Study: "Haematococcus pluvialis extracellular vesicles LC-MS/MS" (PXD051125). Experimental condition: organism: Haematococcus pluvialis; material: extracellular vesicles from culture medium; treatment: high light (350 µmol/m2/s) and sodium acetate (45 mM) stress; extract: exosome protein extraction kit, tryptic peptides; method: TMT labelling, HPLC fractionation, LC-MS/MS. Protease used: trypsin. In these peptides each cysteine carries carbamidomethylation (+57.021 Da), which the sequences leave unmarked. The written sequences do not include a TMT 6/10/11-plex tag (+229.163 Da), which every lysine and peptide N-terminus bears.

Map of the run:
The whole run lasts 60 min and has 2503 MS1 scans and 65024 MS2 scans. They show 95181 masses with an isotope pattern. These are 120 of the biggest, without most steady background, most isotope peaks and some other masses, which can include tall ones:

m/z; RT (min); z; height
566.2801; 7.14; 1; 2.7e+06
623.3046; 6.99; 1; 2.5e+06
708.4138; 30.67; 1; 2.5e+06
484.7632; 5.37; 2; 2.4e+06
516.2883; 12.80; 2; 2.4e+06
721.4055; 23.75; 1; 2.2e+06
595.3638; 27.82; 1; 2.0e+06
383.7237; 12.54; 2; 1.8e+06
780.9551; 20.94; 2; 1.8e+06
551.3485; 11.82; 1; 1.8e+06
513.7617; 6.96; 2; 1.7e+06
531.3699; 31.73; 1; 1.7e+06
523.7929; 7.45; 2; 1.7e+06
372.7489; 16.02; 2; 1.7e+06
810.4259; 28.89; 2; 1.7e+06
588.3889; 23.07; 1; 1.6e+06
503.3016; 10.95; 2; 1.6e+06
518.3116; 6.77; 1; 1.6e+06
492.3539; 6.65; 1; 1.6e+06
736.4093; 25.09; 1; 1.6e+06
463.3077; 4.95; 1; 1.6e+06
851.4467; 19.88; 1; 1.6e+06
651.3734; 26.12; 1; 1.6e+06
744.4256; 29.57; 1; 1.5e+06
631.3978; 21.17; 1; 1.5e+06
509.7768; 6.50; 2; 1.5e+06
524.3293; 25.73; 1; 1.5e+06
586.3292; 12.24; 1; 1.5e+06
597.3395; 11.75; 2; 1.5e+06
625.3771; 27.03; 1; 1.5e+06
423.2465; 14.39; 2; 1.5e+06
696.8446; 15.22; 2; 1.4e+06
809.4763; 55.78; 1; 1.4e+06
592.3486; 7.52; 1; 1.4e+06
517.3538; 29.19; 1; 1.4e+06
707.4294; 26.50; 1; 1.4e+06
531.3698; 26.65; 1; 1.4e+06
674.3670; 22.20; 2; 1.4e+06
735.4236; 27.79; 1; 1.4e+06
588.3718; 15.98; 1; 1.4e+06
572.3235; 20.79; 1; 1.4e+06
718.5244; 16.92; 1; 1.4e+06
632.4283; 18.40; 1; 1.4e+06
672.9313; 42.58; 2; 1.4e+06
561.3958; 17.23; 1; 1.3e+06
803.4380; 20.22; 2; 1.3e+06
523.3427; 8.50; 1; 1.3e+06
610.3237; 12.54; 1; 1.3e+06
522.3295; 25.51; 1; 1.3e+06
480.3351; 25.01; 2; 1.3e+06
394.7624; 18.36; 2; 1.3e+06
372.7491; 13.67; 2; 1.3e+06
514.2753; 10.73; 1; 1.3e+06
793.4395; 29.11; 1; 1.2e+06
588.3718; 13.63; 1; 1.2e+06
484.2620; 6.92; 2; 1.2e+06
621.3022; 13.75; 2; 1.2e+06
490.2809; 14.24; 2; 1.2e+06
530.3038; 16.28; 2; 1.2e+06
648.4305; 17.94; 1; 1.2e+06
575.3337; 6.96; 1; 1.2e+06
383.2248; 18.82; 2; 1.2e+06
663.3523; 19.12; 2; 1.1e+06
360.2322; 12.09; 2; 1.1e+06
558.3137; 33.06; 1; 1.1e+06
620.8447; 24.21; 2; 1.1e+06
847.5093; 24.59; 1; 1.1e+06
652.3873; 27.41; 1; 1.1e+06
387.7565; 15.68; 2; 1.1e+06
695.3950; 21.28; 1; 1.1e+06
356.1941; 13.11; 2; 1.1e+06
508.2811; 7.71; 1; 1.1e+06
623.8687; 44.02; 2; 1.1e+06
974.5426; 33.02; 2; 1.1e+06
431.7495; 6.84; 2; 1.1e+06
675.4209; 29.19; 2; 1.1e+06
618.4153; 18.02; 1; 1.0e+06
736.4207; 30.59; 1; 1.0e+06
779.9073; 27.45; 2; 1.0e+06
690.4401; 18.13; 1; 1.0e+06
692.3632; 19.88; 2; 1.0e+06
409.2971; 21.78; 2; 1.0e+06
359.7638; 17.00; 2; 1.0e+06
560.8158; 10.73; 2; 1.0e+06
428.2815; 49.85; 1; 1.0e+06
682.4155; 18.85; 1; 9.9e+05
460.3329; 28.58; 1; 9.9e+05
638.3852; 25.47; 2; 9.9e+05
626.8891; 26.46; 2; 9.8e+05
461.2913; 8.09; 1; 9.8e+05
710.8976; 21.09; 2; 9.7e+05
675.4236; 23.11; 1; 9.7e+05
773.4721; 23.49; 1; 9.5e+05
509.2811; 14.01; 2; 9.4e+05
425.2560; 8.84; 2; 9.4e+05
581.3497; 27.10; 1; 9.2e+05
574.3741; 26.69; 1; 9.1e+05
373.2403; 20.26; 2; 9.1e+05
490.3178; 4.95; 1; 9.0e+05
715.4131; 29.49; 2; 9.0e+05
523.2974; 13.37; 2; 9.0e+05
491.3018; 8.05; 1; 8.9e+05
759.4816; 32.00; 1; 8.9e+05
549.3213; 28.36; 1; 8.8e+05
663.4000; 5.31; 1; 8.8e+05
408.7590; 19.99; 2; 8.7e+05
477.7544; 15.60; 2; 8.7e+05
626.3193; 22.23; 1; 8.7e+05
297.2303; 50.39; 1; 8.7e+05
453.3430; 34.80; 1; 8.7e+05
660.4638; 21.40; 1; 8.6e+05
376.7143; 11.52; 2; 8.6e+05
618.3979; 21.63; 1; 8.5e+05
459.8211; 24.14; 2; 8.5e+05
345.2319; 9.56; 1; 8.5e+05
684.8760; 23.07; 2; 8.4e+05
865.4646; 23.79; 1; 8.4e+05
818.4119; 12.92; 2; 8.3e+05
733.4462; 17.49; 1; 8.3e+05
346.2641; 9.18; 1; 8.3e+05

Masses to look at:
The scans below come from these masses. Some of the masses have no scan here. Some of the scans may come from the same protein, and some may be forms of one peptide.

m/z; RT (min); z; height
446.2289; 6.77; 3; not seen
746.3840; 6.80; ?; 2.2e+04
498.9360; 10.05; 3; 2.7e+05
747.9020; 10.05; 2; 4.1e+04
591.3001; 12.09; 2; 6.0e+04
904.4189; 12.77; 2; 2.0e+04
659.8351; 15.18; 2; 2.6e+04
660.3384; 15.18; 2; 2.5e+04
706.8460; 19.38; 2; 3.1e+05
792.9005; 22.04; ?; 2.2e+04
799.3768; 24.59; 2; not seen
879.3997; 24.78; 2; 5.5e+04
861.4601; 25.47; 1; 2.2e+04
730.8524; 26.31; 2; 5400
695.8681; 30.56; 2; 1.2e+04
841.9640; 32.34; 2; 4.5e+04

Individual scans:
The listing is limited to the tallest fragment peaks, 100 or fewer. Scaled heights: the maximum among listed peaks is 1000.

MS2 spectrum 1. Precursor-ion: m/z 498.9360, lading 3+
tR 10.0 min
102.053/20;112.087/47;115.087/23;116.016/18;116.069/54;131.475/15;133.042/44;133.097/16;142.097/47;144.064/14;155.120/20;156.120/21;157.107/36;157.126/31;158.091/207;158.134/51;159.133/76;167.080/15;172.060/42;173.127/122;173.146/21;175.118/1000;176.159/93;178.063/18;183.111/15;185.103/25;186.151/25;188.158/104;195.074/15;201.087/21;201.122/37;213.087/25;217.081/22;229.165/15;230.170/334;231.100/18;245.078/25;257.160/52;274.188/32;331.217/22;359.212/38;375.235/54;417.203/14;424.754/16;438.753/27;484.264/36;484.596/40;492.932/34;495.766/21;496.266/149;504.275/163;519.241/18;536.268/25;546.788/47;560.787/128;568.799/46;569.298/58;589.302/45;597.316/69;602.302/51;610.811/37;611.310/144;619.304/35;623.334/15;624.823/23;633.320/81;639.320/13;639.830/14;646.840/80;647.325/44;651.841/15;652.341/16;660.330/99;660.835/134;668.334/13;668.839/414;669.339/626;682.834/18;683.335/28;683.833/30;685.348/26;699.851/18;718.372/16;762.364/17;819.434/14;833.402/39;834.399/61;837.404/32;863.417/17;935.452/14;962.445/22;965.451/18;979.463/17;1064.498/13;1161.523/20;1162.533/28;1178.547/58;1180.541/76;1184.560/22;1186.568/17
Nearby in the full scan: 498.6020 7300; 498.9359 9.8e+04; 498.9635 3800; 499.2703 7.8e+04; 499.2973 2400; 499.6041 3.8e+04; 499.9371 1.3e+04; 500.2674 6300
Match: ECKDETVR - 99%
Source protein: Golgi apparatus protein 1 (HaLaN_16706, A0A699ZJG9, Haematococcus lacustris)
Interpreted peaks: 102.05 (immonium E), 112.09 (immonium R-NH3), 133.04 (immonium C(cam)), 157.11 (y1-H2O+), 158.09 (y1-NH3+), 175.12 (y1+), 230.17 (cleaved tag), 257.16 (y2-NH3+), 274.19 (y2+), 331.22 (a1+), 359.21 (b1+), 375.24 (y3+), 438.75 (b3++), 492.93 (precursor-H2O+++), 496.27 (b4++), 504.28 (y4+), 519.24 (b2+), 560.79 (b5++), 568.80 (y7++), 569.30 (y7++ 13C), 602.30 (b6-H2O++), 611.31 (b6++), 619.30 (y5+), 633.32 (internal-CKD), 651.84 (b7-H2O++), 652.34 (b7-H2O++ 13C), 762.36 (internal-CKDE)

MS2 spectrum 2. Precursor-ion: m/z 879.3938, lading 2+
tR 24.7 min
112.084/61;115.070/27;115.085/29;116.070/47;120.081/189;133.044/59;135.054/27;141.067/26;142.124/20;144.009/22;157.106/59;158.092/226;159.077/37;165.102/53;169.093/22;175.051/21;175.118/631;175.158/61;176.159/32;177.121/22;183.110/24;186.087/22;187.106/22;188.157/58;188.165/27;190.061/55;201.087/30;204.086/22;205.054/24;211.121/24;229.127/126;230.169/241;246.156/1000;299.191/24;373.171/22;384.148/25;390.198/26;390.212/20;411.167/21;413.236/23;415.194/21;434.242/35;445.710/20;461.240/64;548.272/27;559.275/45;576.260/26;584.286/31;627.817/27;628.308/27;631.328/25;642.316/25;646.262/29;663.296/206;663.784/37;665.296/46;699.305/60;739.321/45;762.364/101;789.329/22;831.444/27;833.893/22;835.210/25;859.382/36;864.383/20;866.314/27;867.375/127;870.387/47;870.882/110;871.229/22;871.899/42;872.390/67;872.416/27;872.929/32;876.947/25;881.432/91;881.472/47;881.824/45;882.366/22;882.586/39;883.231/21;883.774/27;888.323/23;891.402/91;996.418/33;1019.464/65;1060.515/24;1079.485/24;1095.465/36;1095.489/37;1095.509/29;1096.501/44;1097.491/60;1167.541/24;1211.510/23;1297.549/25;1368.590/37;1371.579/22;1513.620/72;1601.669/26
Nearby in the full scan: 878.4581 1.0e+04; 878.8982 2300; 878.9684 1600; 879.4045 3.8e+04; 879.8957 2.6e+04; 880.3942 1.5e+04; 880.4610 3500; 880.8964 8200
Match: CASDVEQFCADAR - 99%
Source protein: Golgi apparatus protein 1 (HaLaN_16706, A0A699ZJG9, Haematococcus lacustris)
Interpreted peaks: 120.08 (immonium F), 133.04 (immonium C(cam)), 141.07 (internal-AS-H2O), 157.11 (y1-H2O+), 158.09 (y1-NH3+), 159.08 (internal-AS), 175.12 (y1+), 229.13 (y2-NH3+), 230.17 (cleaved tag), 246.16 (y2+), 373.17 (internal-ASDV), 390.20 (b1+), 415.19 (y4-NH3+), 461.24 (b2+), 548.27 (b3+), 663.30 (b4+), 739.32 (y6+), 762.36 (b5+), 867.38 (y7+), 870.39 (precursor-H2O++), 870.88 (precursor-NH3++), 891.40 (b6+), 996.42 (y8+), 1019.46 (b7+), 1095.49 (y9+), 1096.50 (y9+ 13C), 1297.55 (y11+), 1368.59 (y12+)

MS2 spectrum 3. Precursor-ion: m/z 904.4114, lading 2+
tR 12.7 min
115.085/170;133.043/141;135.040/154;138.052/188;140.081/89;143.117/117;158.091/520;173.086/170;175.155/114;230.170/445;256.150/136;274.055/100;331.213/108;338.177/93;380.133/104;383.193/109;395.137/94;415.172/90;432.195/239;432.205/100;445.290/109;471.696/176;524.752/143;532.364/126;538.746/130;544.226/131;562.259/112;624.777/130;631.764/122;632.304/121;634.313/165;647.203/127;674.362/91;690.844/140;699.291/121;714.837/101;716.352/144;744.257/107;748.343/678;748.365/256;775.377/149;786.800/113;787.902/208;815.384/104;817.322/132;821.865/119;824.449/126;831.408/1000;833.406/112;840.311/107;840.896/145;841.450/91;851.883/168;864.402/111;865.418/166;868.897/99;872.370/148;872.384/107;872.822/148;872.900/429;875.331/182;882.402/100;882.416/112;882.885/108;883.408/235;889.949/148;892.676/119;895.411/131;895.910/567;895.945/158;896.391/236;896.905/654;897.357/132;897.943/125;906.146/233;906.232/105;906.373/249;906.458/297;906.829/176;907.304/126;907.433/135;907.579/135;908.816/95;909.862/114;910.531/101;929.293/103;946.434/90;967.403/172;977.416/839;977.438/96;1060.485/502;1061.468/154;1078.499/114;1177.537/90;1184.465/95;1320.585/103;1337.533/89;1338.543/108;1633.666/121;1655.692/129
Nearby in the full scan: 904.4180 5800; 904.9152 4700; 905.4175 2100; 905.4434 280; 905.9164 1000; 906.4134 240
Match: TAACDNDVATQCPR - 50%
Source protein: Golgi apparatus protein 1 (HaLaN_16706, A0A699ZJG9, Haematococcus lacustris), if the peptide is right
Interpreted peaks: 133.04 (immonium C(cam)), 158.09 (y1-NH3+), 230.17 (cleaved tag), 331.21 (b1+), 415.17 (y3-NH3+), 432.21 (y3+), 445.29 (a3+), 748.34 (b5+), 831.41 (y7+), 895.41 (precursor-H2O++), 895.91 (precursor-NH3++), 946.43 (y8+), 977.42 (b7+), 1060.49 (y9+)

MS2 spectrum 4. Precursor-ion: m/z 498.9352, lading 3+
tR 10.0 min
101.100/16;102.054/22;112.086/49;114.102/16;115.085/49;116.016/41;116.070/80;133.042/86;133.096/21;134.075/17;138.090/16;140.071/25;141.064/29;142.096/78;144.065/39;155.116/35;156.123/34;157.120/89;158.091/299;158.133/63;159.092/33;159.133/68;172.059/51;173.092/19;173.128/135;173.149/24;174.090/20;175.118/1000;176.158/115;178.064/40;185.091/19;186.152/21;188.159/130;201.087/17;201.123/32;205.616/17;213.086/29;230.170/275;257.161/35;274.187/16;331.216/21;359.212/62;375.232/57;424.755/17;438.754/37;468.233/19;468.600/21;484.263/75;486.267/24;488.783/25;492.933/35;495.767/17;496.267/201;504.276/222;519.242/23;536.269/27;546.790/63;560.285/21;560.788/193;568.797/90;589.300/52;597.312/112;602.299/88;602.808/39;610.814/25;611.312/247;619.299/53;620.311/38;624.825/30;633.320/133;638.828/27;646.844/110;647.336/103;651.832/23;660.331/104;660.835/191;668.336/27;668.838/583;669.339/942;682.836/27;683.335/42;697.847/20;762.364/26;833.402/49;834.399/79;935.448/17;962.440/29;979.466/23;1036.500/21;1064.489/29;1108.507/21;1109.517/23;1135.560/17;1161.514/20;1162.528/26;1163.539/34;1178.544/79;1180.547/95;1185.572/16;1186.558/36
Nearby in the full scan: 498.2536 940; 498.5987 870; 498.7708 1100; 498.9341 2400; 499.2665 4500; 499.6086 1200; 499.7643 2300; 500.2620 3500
The same precursor as scan 1 and at about the same time. Shared peaks include scan 1's b5++, b6++, y1+, y2+, y3+, y4+, y5+ and y7++.
Match: ECKDETVR - 99%
Source protein: Golgi apparatus protein 1 (HaLaN_16706, A0A699ZJG9, Haematococcus lacustris)
Interpreted peaks: 102.05 (immonium E), 112.09 (immonium R-NH3), 133.04 (immonium C(cam)), 158.09 (y1-NH3+), 175.12 (y1+), 230.17 (cleaved tag), 257.16 (y2-NH3+), 274.19 (y2+), 331.22 (a1+), 359.21 (b1+), 375.23 (y3+), 438.75 (b3++), 486.27 (y4-H2O+), 488.78 (y6++), 492.93 (precursor-H2O+++), 496.27 (b4++), 504.28 (y4+), 519.24 (b2+), 560.29 (y7-NH3++), 560.79 (b5++), 568.80 (y7++), 602.30 (b6-H2O++), 611.31 (b6++), 619.30 (y5+), 633.32 (internal-CKD), 762.36 (internal-CKDE)

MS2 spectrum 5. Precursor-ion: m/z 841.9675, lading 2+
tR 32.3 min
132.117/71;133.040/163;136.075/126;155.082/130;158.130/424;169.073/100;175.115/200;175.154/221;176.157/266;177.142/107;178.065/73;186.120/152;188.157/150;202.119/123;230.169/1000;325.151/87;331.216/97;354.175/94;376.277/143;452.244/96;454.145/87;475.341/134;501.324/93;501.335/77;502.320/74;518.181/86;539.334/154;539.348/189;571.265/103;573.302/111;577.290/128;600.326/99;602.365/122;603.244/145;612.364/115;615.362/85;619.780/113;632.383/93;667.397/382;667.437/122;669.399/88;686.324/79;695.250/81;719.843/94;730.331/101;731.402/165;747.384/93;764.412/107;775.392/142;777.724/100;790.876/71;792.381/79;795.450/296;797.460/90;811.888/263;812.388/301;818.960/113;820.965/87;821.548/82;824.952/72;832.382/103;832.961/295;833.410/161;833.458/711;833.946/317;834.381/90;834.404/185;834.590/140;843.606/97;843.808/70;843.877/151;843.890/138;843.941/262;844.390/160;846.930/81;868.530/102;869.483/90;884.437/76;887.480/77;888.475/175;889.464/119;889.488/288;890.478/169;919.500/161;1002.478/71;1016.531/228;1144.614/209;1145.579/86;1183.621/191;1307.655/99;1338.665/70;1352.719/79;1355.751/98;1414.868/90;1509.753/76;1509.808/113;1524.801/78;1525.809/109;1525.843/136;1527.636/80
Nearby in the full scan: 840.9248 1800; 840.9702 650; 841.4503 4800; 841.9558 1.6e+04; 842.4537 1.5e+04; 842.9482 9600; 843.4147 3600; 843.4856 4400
Match: TGLNCLQQYK - 99%
Source protein: Golgi apparatus protein 1 (HaLaN_16706, A0A699ZJG9, Haematococcus lacustris)
Interpreted peaks: 136.08 (immonium Y), 230.17 (cleaved tag), 331.22 (b1+), 376.28 (y1+), 501.32 (b3+), 539.33 (y2+), 615.36 (b4+), 667.40 (y3+), 775.39 (b5+), 795.45 (y4+), 832.96 (precursor-H2O++), 833.46 (precursor-NH3++), 888.48 (b6+), 1016.53 (b7+), 1307.66 (b9+), 1352.72 (y9+)

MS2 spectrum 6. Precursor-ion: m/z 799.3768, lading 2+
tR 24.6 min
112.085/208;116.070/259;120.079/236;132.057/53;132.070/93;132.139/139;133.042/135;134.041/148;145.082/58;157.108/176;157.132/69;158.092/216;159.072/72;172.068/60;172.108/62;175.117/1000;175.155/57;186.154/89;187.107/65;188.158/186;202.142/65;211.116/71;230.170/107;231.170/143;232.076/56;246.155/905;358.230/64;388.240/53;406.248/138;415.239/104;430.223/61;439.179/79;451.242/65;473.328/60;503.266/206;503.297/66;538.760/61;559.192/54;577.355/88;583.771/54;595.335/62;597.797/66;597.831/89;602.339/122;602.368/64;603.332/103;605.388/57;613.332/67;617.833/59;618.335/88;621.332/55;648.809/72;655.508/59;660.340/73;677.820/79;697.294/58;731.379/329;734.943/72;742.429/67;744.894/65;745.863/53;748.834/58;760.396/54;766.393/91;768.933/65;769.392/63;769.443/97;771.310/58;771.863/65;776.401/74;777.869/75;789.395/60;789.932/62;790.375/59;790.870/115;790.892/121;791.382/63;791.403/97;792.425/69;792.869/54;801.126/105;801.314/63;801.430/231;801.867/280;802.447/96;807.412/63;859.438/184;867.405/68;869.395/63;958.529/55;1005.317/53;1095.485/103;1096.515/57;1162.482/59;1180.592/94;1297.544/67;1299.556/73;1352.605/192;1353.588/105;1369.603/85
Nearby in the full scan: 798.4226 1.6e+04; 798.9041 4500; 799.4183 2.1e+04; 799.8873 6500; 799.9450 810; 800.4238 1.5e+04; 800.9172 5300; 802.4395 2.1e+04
Compared with scan 2, this peptide measures about 160.03 Da lighter. Recurring here: that scan's y1+, y2+, y9+ and y11+. Moved by the same mass: that scan's b3+ to 388.24 (b2+ here), b4+ to 503.27 (b3+ here), b5+ to 602.34 (b4+ here), b6+ to 731.38 (b5+ here), b7+ to 859.44 (b6+ here).
Match: ASDVEQFCADAR - 99%
Source protein: Golgi apparatus protein 1 (HaLaN_16706, A0A699ZJG9, Haematococcus lacustris)
Interpreted peaks: 120.08 (immonium F), 133.04 (immonium C(cam)), 157.11 (y1-H2O+), 158.09 (y1-NH3+), 175.12 (y1+), 230.17 (cleaved tag), 246.16 (y2+), 388.24 (b2+), 503.27 (b3+), 602.34 (b4+), 731.38 (b5+), 790.38 (precursor-H2O++), 790.87 (precursor-NH3++), 859.44 (b6+), 1095.49 (y9+), 1297.54 (y11+), 1352.61 (b10+)

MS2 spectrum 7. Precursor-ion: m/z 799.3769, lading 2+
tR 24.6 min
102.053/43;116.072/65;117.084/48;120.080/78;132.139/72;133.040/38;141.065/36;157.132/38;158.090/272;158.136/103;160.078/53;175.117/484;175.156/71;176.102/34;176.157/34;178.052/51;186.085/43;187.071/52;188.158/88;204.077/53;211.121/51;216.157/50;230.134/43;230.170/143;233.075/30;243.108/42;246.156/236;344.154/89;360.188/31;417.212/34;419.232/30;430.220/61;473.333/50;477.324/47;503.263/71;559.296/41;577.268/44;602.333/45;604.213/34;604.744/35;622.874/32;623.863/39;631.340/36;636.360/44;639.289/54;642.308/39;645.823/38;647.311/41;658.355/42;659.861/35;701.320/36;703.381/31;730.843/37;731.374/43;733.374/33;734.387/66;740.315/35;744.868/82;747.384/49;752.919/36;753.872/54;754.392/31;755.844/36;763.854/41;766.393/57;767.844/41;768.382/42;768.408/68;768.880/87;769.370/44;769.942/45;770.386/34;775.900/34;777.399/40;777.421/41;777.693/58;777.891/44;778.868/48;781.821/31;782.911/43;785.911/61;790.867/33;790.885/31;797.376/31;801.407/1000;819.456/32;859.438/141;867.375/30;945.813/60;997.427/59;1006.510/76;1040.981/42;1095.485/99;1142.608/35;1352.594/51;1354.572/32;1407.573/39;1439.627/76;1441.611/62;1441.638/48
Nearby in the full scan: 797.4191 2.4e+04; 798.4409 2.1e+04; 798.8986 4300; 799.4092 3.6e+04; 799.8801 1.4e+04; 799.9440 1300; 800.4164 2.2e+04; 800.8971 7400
The same precursor as scan 6 and at about the same time. Shared peaks include scan 6's b3+, b4+, b5+, b6+, b10+, y1+, y2+ and y9+.
Match: ASDVEQFCADAR - 99%
Source protein: Golgi apparatus protein 1 (HaLaN_16706, A0A699ZJG9, Haematococcus lacustris)
Interpreted peaks: 120.08 (immonium F), 158.09 (y1-NH3+), 175.12 (y1+), 230.17 (cleaved tag), 246.16 (y2+), 344.15 (y3-NH3+), 503.26 (b3+), 602.33 (b4+), 703.38 (a5+), 731.37 (b5+), 790.87 (precursor-NH3++), 859.44 (b6+), 867.38 (y7+), 1006.51 (b7+), 1095.49 (y9+), 1352.59 (b10+)

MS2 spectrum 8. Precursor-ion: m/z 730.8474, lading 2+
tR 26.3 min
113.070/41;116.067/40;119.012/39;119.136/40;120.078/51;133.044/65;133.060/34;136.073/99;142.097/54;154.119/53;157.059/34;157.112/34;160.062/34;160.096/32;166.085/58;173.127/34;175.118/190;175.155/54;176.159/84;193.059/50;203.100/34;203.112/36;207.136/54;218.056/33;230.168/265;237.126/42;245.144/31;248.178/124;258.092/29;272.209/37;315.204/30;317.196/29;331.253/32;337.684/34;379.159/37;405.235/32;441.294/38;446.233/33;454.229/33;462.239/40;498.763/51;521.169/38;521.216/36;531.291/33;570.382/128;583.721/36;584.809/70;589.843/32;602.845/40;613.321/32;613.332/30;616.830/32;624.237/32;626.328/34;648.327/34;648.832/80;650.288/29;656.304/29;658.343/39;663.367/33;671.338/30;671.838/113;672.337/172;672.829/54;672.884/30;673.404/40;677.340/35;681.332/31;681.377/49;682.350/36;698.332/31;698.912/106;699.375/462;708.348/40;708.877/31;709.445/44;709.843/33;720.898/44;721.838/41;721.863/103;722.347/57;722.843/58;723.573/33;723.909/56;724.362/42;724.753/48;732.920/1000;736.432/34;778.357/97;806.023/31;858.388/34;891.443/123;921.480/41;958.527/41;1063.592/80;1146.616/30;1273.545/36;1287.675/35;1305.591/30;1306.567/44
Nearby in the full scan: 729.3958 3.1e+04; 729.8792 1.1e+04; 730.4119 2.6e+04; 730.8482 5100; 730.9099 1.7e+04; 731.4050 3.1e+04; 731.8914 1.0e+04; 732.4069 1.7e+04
Match: none found

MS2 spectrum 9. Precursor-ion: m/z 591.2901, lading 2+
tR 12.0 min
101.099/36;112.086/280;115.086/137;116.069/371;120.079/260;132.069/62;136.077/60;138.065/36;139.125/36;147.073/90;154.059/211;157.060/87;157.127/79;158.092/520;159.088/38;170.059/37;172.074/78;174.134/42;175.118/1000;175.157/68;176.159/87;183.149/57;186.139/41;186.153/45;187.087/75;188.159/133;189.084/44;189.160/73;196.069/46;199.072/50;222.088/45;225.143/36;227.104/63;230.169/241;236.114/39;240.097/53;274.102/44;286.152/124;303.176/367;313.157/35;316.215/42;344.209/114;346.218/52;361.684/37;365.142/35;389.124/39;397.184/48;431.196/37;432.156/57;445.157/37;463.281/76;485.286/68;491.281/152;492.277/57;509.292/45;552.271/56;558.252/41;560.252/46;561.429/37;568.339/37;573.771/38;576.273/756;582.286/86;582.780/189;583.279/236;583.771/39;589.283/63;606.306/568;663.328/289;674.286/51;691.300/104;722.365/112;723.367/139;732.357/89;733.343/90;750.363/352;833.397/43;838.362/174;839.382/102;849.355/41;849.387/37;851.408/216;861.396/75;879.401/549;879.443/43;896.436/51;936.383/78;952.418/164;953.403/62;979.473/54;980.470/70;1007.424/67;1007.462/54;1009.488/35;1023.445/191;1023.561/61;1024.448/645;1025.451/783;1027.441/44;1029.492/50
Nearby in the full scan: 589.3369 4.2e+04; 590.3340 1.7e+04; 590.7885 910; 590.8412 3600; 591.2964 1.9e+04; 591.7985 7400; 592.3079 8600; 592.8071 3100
Match: NFDGSEQR - 99%
Source protein: CRC domain-containing protein (HaLaN_24524, A0A699ZV91, Haematococcus lacustris)
Interpreted peaks: 112.09 (immonium R-NH3), 120.08 (immonium F), 158.09 (y1-NH3+), 175.12 (y1+), 230.17 (cleaved tag), 274.10 (internal-GSE), 286.15 (y2-NH3+), 303.18 (y2+), 316.22 (a1+), 344.21 (b1+), 463.28 (a2+), 491.28 (b2+), 576.27 (y5+), 582.29 (precursor-H2O++), 582.78 (precursor-NH3++), 583.28 (precursor-NH3++ 13C), 589.28 (b3-NH3+), 606.31 (b3+), 663.33 (b4+), 691.30 (y6+), 722.37 (a5+), 732.36 (b5-H2O+), 750.36 (b5+), 838.36 (y7+), 851.41 (a6+), 861.40 (b6-H2O+), 879.40 (b6+), 1007.46 (b7+)

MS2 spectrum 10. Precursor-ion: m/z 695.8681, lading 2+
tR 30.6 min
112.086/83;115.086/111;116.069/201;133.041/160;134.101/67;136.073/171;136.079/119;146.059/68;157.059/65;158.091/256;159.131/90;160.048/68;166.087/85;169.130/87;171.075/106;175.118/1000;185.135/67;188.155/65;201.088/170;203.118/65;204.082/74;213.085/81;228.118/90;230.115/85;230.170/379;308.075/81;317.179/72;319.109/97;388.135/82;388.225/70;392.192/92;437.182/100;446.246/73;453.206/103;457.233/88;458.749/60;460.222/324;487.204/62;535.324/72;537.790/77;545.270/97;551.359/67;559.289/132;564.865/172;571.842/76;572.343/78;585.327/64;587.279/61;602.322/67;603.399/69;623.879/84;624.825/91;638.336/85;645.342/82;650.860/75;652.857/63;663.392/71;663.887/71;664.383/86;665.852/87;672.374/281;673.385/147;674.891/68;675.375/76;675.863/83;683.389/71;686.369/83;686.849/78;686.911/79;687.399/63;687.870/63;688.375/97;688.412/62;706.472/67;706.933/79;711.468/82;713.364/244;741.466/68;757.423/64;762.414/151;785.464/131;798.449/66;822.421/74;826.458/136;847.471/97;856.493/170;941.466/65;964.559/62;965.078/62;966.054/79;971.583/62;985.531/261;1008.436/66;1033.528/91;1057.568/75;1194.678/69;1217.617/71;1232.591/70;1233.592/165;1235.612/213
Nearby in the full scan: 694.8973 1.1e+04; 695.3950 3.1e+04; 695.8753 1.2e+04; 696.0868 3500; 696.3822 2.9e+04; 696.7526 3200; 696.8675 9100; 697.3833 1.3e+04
Match: N[Deamidated]DVILAEACR - 90%
Source protein: Golgi apparatus protein 1 (HaLaN_16706, A0A699ZJG9, Haematococcus lacustris)
Interpreted peaks: 112.09 (immonium R-NH3), 133.04 (immonium C(cam)), 158.09 (y1-NH3+), 175.12 (y1+), 230.17 (cleaved tag), 460.22 (b2+), 559.29 (b3+), 672.37 (b4+), 686.85 (precursor-H2O++), 785.46 (b5+), 856.49 (b6+), 985.53 (b7+)

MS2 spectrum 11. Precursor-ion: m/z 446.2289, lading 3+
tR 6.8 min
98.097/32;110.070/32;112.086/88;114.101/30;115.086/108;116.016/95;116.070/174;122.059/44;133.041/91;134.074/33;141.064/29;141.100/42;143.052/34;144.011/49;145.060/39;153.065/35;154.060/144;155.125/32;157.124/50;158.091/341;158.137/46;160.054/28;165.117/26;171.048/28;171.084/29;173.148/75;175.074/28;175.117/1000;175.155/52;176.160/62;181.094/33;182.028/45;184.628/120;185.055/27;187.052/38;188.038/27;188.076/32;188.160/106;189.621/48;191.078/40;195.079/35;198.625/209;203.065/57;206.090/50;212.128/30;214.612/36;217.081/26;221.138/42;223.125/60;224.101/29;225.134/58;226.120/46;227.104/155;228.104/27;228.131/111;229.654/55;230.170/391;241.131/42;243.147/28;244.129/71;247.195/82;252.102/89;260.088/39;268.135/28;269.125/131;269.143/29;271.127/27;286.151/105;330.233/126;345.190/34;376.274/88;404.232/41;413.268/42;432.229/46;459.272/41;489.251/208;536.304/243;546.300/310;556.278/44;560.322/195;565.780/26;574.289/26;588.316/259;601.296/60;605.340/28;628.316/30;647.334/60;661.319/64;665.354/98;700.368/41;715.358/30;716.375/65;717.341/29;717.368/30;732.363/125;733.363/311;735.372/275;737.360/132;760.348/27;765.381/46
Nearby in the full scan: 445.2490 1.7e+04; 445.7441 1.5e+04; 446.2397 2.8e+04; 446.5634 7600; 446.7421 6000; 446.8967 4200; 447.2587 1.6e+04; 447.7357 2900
Match: unknown

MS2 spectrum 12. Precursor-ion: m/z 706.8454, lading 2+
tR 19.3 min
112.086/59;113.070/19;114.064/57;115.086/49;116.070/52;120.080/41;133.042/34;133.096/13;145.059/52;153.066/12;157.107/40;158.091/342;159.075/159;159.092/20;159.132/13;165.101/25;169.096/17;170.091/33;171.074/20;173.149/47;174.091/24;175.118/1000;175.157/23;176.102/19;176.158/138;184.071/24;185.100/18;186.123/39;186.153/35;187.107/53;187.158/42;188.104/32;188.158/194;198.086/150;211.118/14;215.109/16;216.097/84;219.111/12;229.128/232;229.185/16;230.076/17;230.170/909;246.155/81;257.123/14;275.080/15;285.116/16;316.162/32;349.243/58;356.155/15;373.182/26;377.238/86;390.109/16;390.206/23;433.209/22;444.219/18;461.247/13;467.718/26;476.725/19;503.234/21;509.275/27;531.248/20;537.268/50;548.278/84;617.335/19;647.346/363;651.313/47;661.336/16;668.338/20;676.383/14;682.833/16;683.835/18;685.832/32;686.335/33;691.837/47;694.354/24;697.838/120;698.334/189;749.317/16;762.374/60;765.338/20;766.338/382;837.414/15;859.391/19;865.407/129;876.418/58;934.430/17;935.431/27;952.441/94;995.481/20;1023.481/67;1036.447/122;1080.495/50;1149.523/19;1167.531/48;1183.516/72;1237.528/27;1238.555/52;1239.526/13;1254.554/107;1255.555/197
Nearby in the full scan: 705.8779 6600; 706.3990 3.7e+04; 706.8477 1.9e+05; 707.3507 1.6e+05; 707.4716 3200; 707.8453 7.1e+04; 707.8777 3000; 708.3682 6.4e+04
Match: FCNDVSAGSAR - 99%
Source protein: Golgi apparatus protein 1 (HaLaN_16706, A0A699ZJG9, Haematococcus lacustris)
Interpreted peaks: 112.09 (immonium R-NH3), 120.08 (immonium F), 133.04 (immonium C(cam)), 145.06 (internal-GS), 157.11 (y1-H2O+), 158.09 (y1-NH3+), 159.08 (internal-SA), 169.10 (internal-VS-H2O), 175.12 (y1+), 187.11 (internal-VS), 198.09 (internal-SAG-H2O), 216.10 (internal-SAG), 229.13 (y2-NH3+), 230.08 (internal-ND), 230.17 (cleaved tag), 246.16 (y2+), 275.08 (internal-CN), 316.16 (y3-NH3+), 349.24 (a1+), 373.18 (y4-NH3+), 377.24 (b1+), 390.11 (internal-CND), 390.21 (y4+), 444.22 (y5-NH3+), 461.25 (y5+), 509.28 (a2+), 531.25 (y6-NH3+), 537.27 (b2+), 548.28 (y6+), 647.35 (y7+), 651.31 (b3+), 697.84 (precursor-H2O++), 698.33 (precursor-NH3++), 749.32 (b4-NH3+), 762.37 (y8+), 766.34 (b4+), 837.41 (a5+), 859.39 (y9-NH3+), 865.41 (b5+), 876.42 (y9+), 934.43 (b6-H2O+), 952.44 (b6+), 995.48 (a7+), 1023.48 (b7+), 1036.45 (y10+), 1080.50 (b8+), 1149.52 (b9-H2O+), 1167.53 (b9+), 1238.56 (b10+)

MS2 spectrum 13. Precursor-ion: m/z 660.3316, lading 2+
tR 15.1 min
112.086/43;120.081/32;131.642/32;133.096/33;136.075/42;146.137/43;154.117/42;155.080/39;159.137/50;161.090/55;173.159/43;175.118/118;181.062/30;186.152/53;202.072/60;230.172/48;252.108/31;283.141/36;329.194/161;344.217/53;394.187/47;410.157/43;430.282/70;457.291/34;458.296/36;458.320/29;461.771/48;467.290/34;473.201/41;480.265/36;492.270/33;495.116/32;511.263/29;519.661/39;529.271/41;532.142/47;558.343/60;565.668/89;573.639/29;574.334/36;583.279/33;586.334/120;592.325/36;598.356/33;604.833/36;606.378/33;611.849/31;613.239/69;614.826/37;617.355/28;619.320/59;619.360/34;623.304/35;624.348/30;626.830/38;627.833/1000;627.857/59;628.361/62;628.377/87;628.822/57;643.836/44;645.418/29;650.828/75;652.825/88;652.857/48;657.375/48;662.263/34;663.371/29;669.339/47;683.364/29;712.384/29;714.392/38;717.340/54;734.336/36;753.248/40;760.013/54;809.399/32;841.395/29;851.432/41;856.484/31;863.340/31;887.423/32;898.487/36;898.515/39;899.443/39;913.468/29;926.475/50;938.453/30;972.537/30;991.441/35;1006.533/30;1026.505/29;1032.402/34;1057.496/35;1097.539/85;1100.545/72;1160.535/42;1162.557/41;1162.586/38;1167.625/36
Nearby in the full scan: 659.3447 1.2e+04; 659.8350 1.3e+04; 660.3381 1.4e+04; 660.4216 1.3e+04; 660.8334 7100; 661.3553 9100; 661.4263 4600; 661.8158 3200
Match: NIEAGPDAM[Oxidation]R selected as M+1 - 55%
Source protein: BP28CT domain-containing protein (HaLaN_09710, A0A699YX15, Haematococcus lacustris), if the peptide is right
Interpreted peaks: 112.09 (immonium R-NH3), 175.12 (y1+), 344.22 (b1+), 457.29 (b2+), 558.34 (a3+), 586.33 (b3+), 627.83 (precursor-CH4SO++), 650.83 (precursor-H2O++), 657.38 (b4+), 714.39 (b5+), 926.48 (b7+)

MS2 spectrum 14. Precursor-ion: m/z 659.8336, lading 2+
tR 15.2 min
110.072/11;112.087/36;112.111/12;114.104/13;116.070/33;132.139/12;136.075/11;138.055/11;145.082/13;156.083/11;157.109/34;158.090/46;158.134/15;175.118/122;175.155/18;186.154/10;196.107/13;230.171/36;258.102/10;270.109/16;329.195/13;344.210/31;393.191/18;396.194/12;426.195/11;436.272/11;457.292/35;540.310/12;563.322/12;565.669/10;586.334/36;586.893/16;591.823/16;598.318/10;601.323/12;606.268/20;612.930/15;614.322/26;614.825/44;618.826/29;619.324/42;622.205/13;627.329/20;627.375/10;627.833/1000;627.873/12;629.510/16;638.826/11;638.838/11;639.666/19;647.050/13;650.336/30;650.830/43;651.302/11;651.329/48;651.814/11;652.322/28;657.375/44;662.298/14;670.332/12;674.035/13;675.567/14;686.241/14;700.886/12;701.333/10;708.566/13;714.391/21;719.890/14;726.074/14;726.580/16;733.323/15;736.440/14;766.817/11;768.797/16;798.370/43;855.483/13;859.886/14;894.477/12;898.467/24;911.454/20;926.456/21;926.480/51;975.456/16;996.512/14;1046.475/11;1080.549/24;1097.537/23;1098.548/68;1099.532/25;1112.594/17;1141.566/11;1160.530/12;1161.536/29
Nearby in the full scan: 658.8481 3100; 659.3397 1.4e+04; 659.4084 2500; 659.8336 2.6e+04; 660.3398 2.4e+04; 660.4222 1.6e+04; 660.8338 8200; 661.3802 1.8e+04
Match: NIEAGPDAM[Oxidation]R - 99%
Source protein: BP28CT domain-containing protein (HaLaN_09710, A0A699YX15, Haematococcus lacustris)
Interpreted peaks: 112.09 (immonium R-NH3), 157.11 (y1-H2O+), 158.09 (y1-NH3+), 175.12 (y1+), 230.17 (cleaved tag), 329.20 (y3-CH4SO+), 344.21 (b1+), 393.19 (y3+), 457.29 (b2+), 586.33 (b3+), 627.83 (precursor-CH4SO++), 650.83 (precursor-H2O++), 651.33 (precursor-NH3++), 657.38 (b4+), 662.30 (y6+), 714.39 (b5+), 733.32 (y7+), 798.37 (y8-CH4SO+), 911.45 (y9-CH4SO+), 926.48 (b7+), 975.46 (y9+), 1080.55 (b9-CH4SO+)

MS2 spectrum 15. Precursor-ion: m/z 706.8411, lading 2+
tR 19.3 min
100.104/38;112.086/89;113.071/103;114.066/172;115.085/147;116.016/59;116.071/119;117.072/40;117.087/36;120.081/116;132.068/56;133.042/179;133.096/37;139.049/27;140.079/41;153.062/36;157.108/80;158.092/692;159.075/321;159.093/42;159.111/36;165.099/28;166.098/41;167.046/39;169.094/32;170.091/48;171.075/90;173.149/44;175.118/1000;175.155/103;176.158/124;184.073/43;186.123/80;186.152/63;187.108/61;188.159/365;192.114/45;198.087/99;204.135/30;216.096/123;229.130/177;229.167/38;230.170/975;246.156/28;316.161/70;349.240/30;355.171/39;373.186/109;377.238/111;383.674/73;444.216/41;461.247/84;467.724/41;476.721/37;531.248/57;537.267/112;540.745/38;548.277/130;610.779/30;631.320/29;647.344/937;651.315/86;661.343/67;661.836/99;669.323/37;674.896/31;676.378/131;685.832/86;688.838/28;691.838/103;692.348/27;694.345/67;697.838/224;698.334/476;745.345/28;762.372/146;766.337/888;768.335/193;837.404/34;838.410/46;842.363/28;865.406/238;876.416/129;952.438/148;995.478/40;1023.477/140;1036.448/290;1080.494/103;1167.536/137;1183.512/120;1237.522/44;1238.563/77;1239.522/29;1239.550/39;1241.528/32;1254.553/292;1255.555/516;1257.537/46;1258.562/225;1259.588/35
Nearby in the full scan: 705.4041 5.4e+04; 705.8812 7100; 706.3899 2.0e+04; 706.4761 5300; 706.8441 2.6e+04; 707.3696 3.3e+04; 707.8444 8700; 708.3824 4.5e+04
The same precursor as scan 12 and at about the same time. Recurring here: that scan's y1+, y2+, y5+, y6+, y7+, y8+, y9+ and y10+.
Match: FCNDVSAGSAR - 99%
Source protein: Golgi apparatus protein 1 (HaLaN_16706, A0A699ZJG9, Haematococcus lacustris)
Interpreted peaks: 112.09 (immonium R-NH3), 120.08 (immonium F), 133.04 (immonium C(cam)), 157.11 (y1-H2O+), 158.09 (y1-NH3+), 159.08 (internal-SA), 159.09 (y1-NH3+ 13C), 159.11 (internal-VS-CO), 175.12 (y1+), 187.11 (internal-VS), 198.09 (internal-SAG-H2O), 216.10 (internal-SAG), 229.13 (y2-NH3+), 230.17 (cleaved tag), 246.16 (y2+), 316.16 (y3-NH3+), 349.24 (a1+), 373.19 (y4-NH3+), 377.24 (b1+), 444.22 (y5-NH3+), 461.25 (y5+), 531.25 (y6-NH3+), 537.27 (b2+), 548.28 (y6+), 647.34 (y7+), 651.32 (b3+), 697.84 (precursor-H2O++), 698.33 (precursor-NH3++), 745.35 (y8-NH3+), 762.37 (y8+), 766.34 (b4+), 865.41 (b5+), 876.42 (y9+), 952.44 (b6+), 995.48 (a7+), 1023.48 (b7+), 1036.45 (y10+), 1080.49 (b8+), 1167.54 (b9+), 1238.56 (b10+)

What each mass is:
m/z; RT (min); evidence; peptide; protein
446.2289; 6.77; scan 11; no label; -
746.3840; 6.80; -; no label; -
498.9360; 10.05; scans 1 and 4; ECKDETVR; Golgi apparatus protein 1 (A0A699ZJG9)
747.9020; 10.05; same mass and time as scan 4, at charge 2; ECKDETVR; Golgi apparatus protein 1 (A0A699ZJG9)
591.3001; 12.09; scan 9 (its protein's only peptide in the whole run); NFDGSEQR; CRC domain-containing protein (A0A699ZV91) (rests on one peptide)
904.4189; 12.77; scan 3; TAACDNDVATQCPR (uncertain); Golgi apparatus protein 1 (A0A699ZJG9), if the peptide is right
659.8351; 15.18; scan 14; NIEAGPDAM[Oxidation]R; BP28CT domain-containing protein (A0A699YX15)
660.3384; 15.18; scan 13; NIEAGPDAM[Oxidation]R selected as M+1 (uncertain); BP28CT domain-containing protein (A0A699YX15), if the peptide is right
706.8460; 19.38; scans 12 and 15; FCNDVSAGSAR; Golgi apparatus protein 1 (A0A699ZJG9)
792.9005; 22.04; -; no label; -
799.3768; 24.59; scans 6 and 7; ASDVEQFCADAR; Golgi apparatus protein 1 (A0A699ZJG9)
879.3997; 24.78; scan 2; CASDVEQFCADAR; Golgi apparatus protein 1 (A0A699ZJG9)
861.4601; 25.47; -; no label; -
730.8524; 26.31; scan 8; no label; -
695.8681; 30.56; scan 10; N[Deamidated]DVILAEACR; Golgi apparatus protein 1 (A0A699ZJG9)
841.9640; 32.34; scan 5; TGLNCLQQYK; Golgi apparatus protein 1 (A0A699ZJG9)

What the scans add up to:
- Scans 1, 2, 4, 5, 6, 7, 10, 12 and 15: 6 peptides of Golgi apparatus protein 1 (HaLaN_16706, A0A699ZJG9, Haematococcus lacustris). These scans cover residues 321-330, 370-380, 455-462, 538-547 and 664-676 of its 866 residues. Scan 3 may belong here too.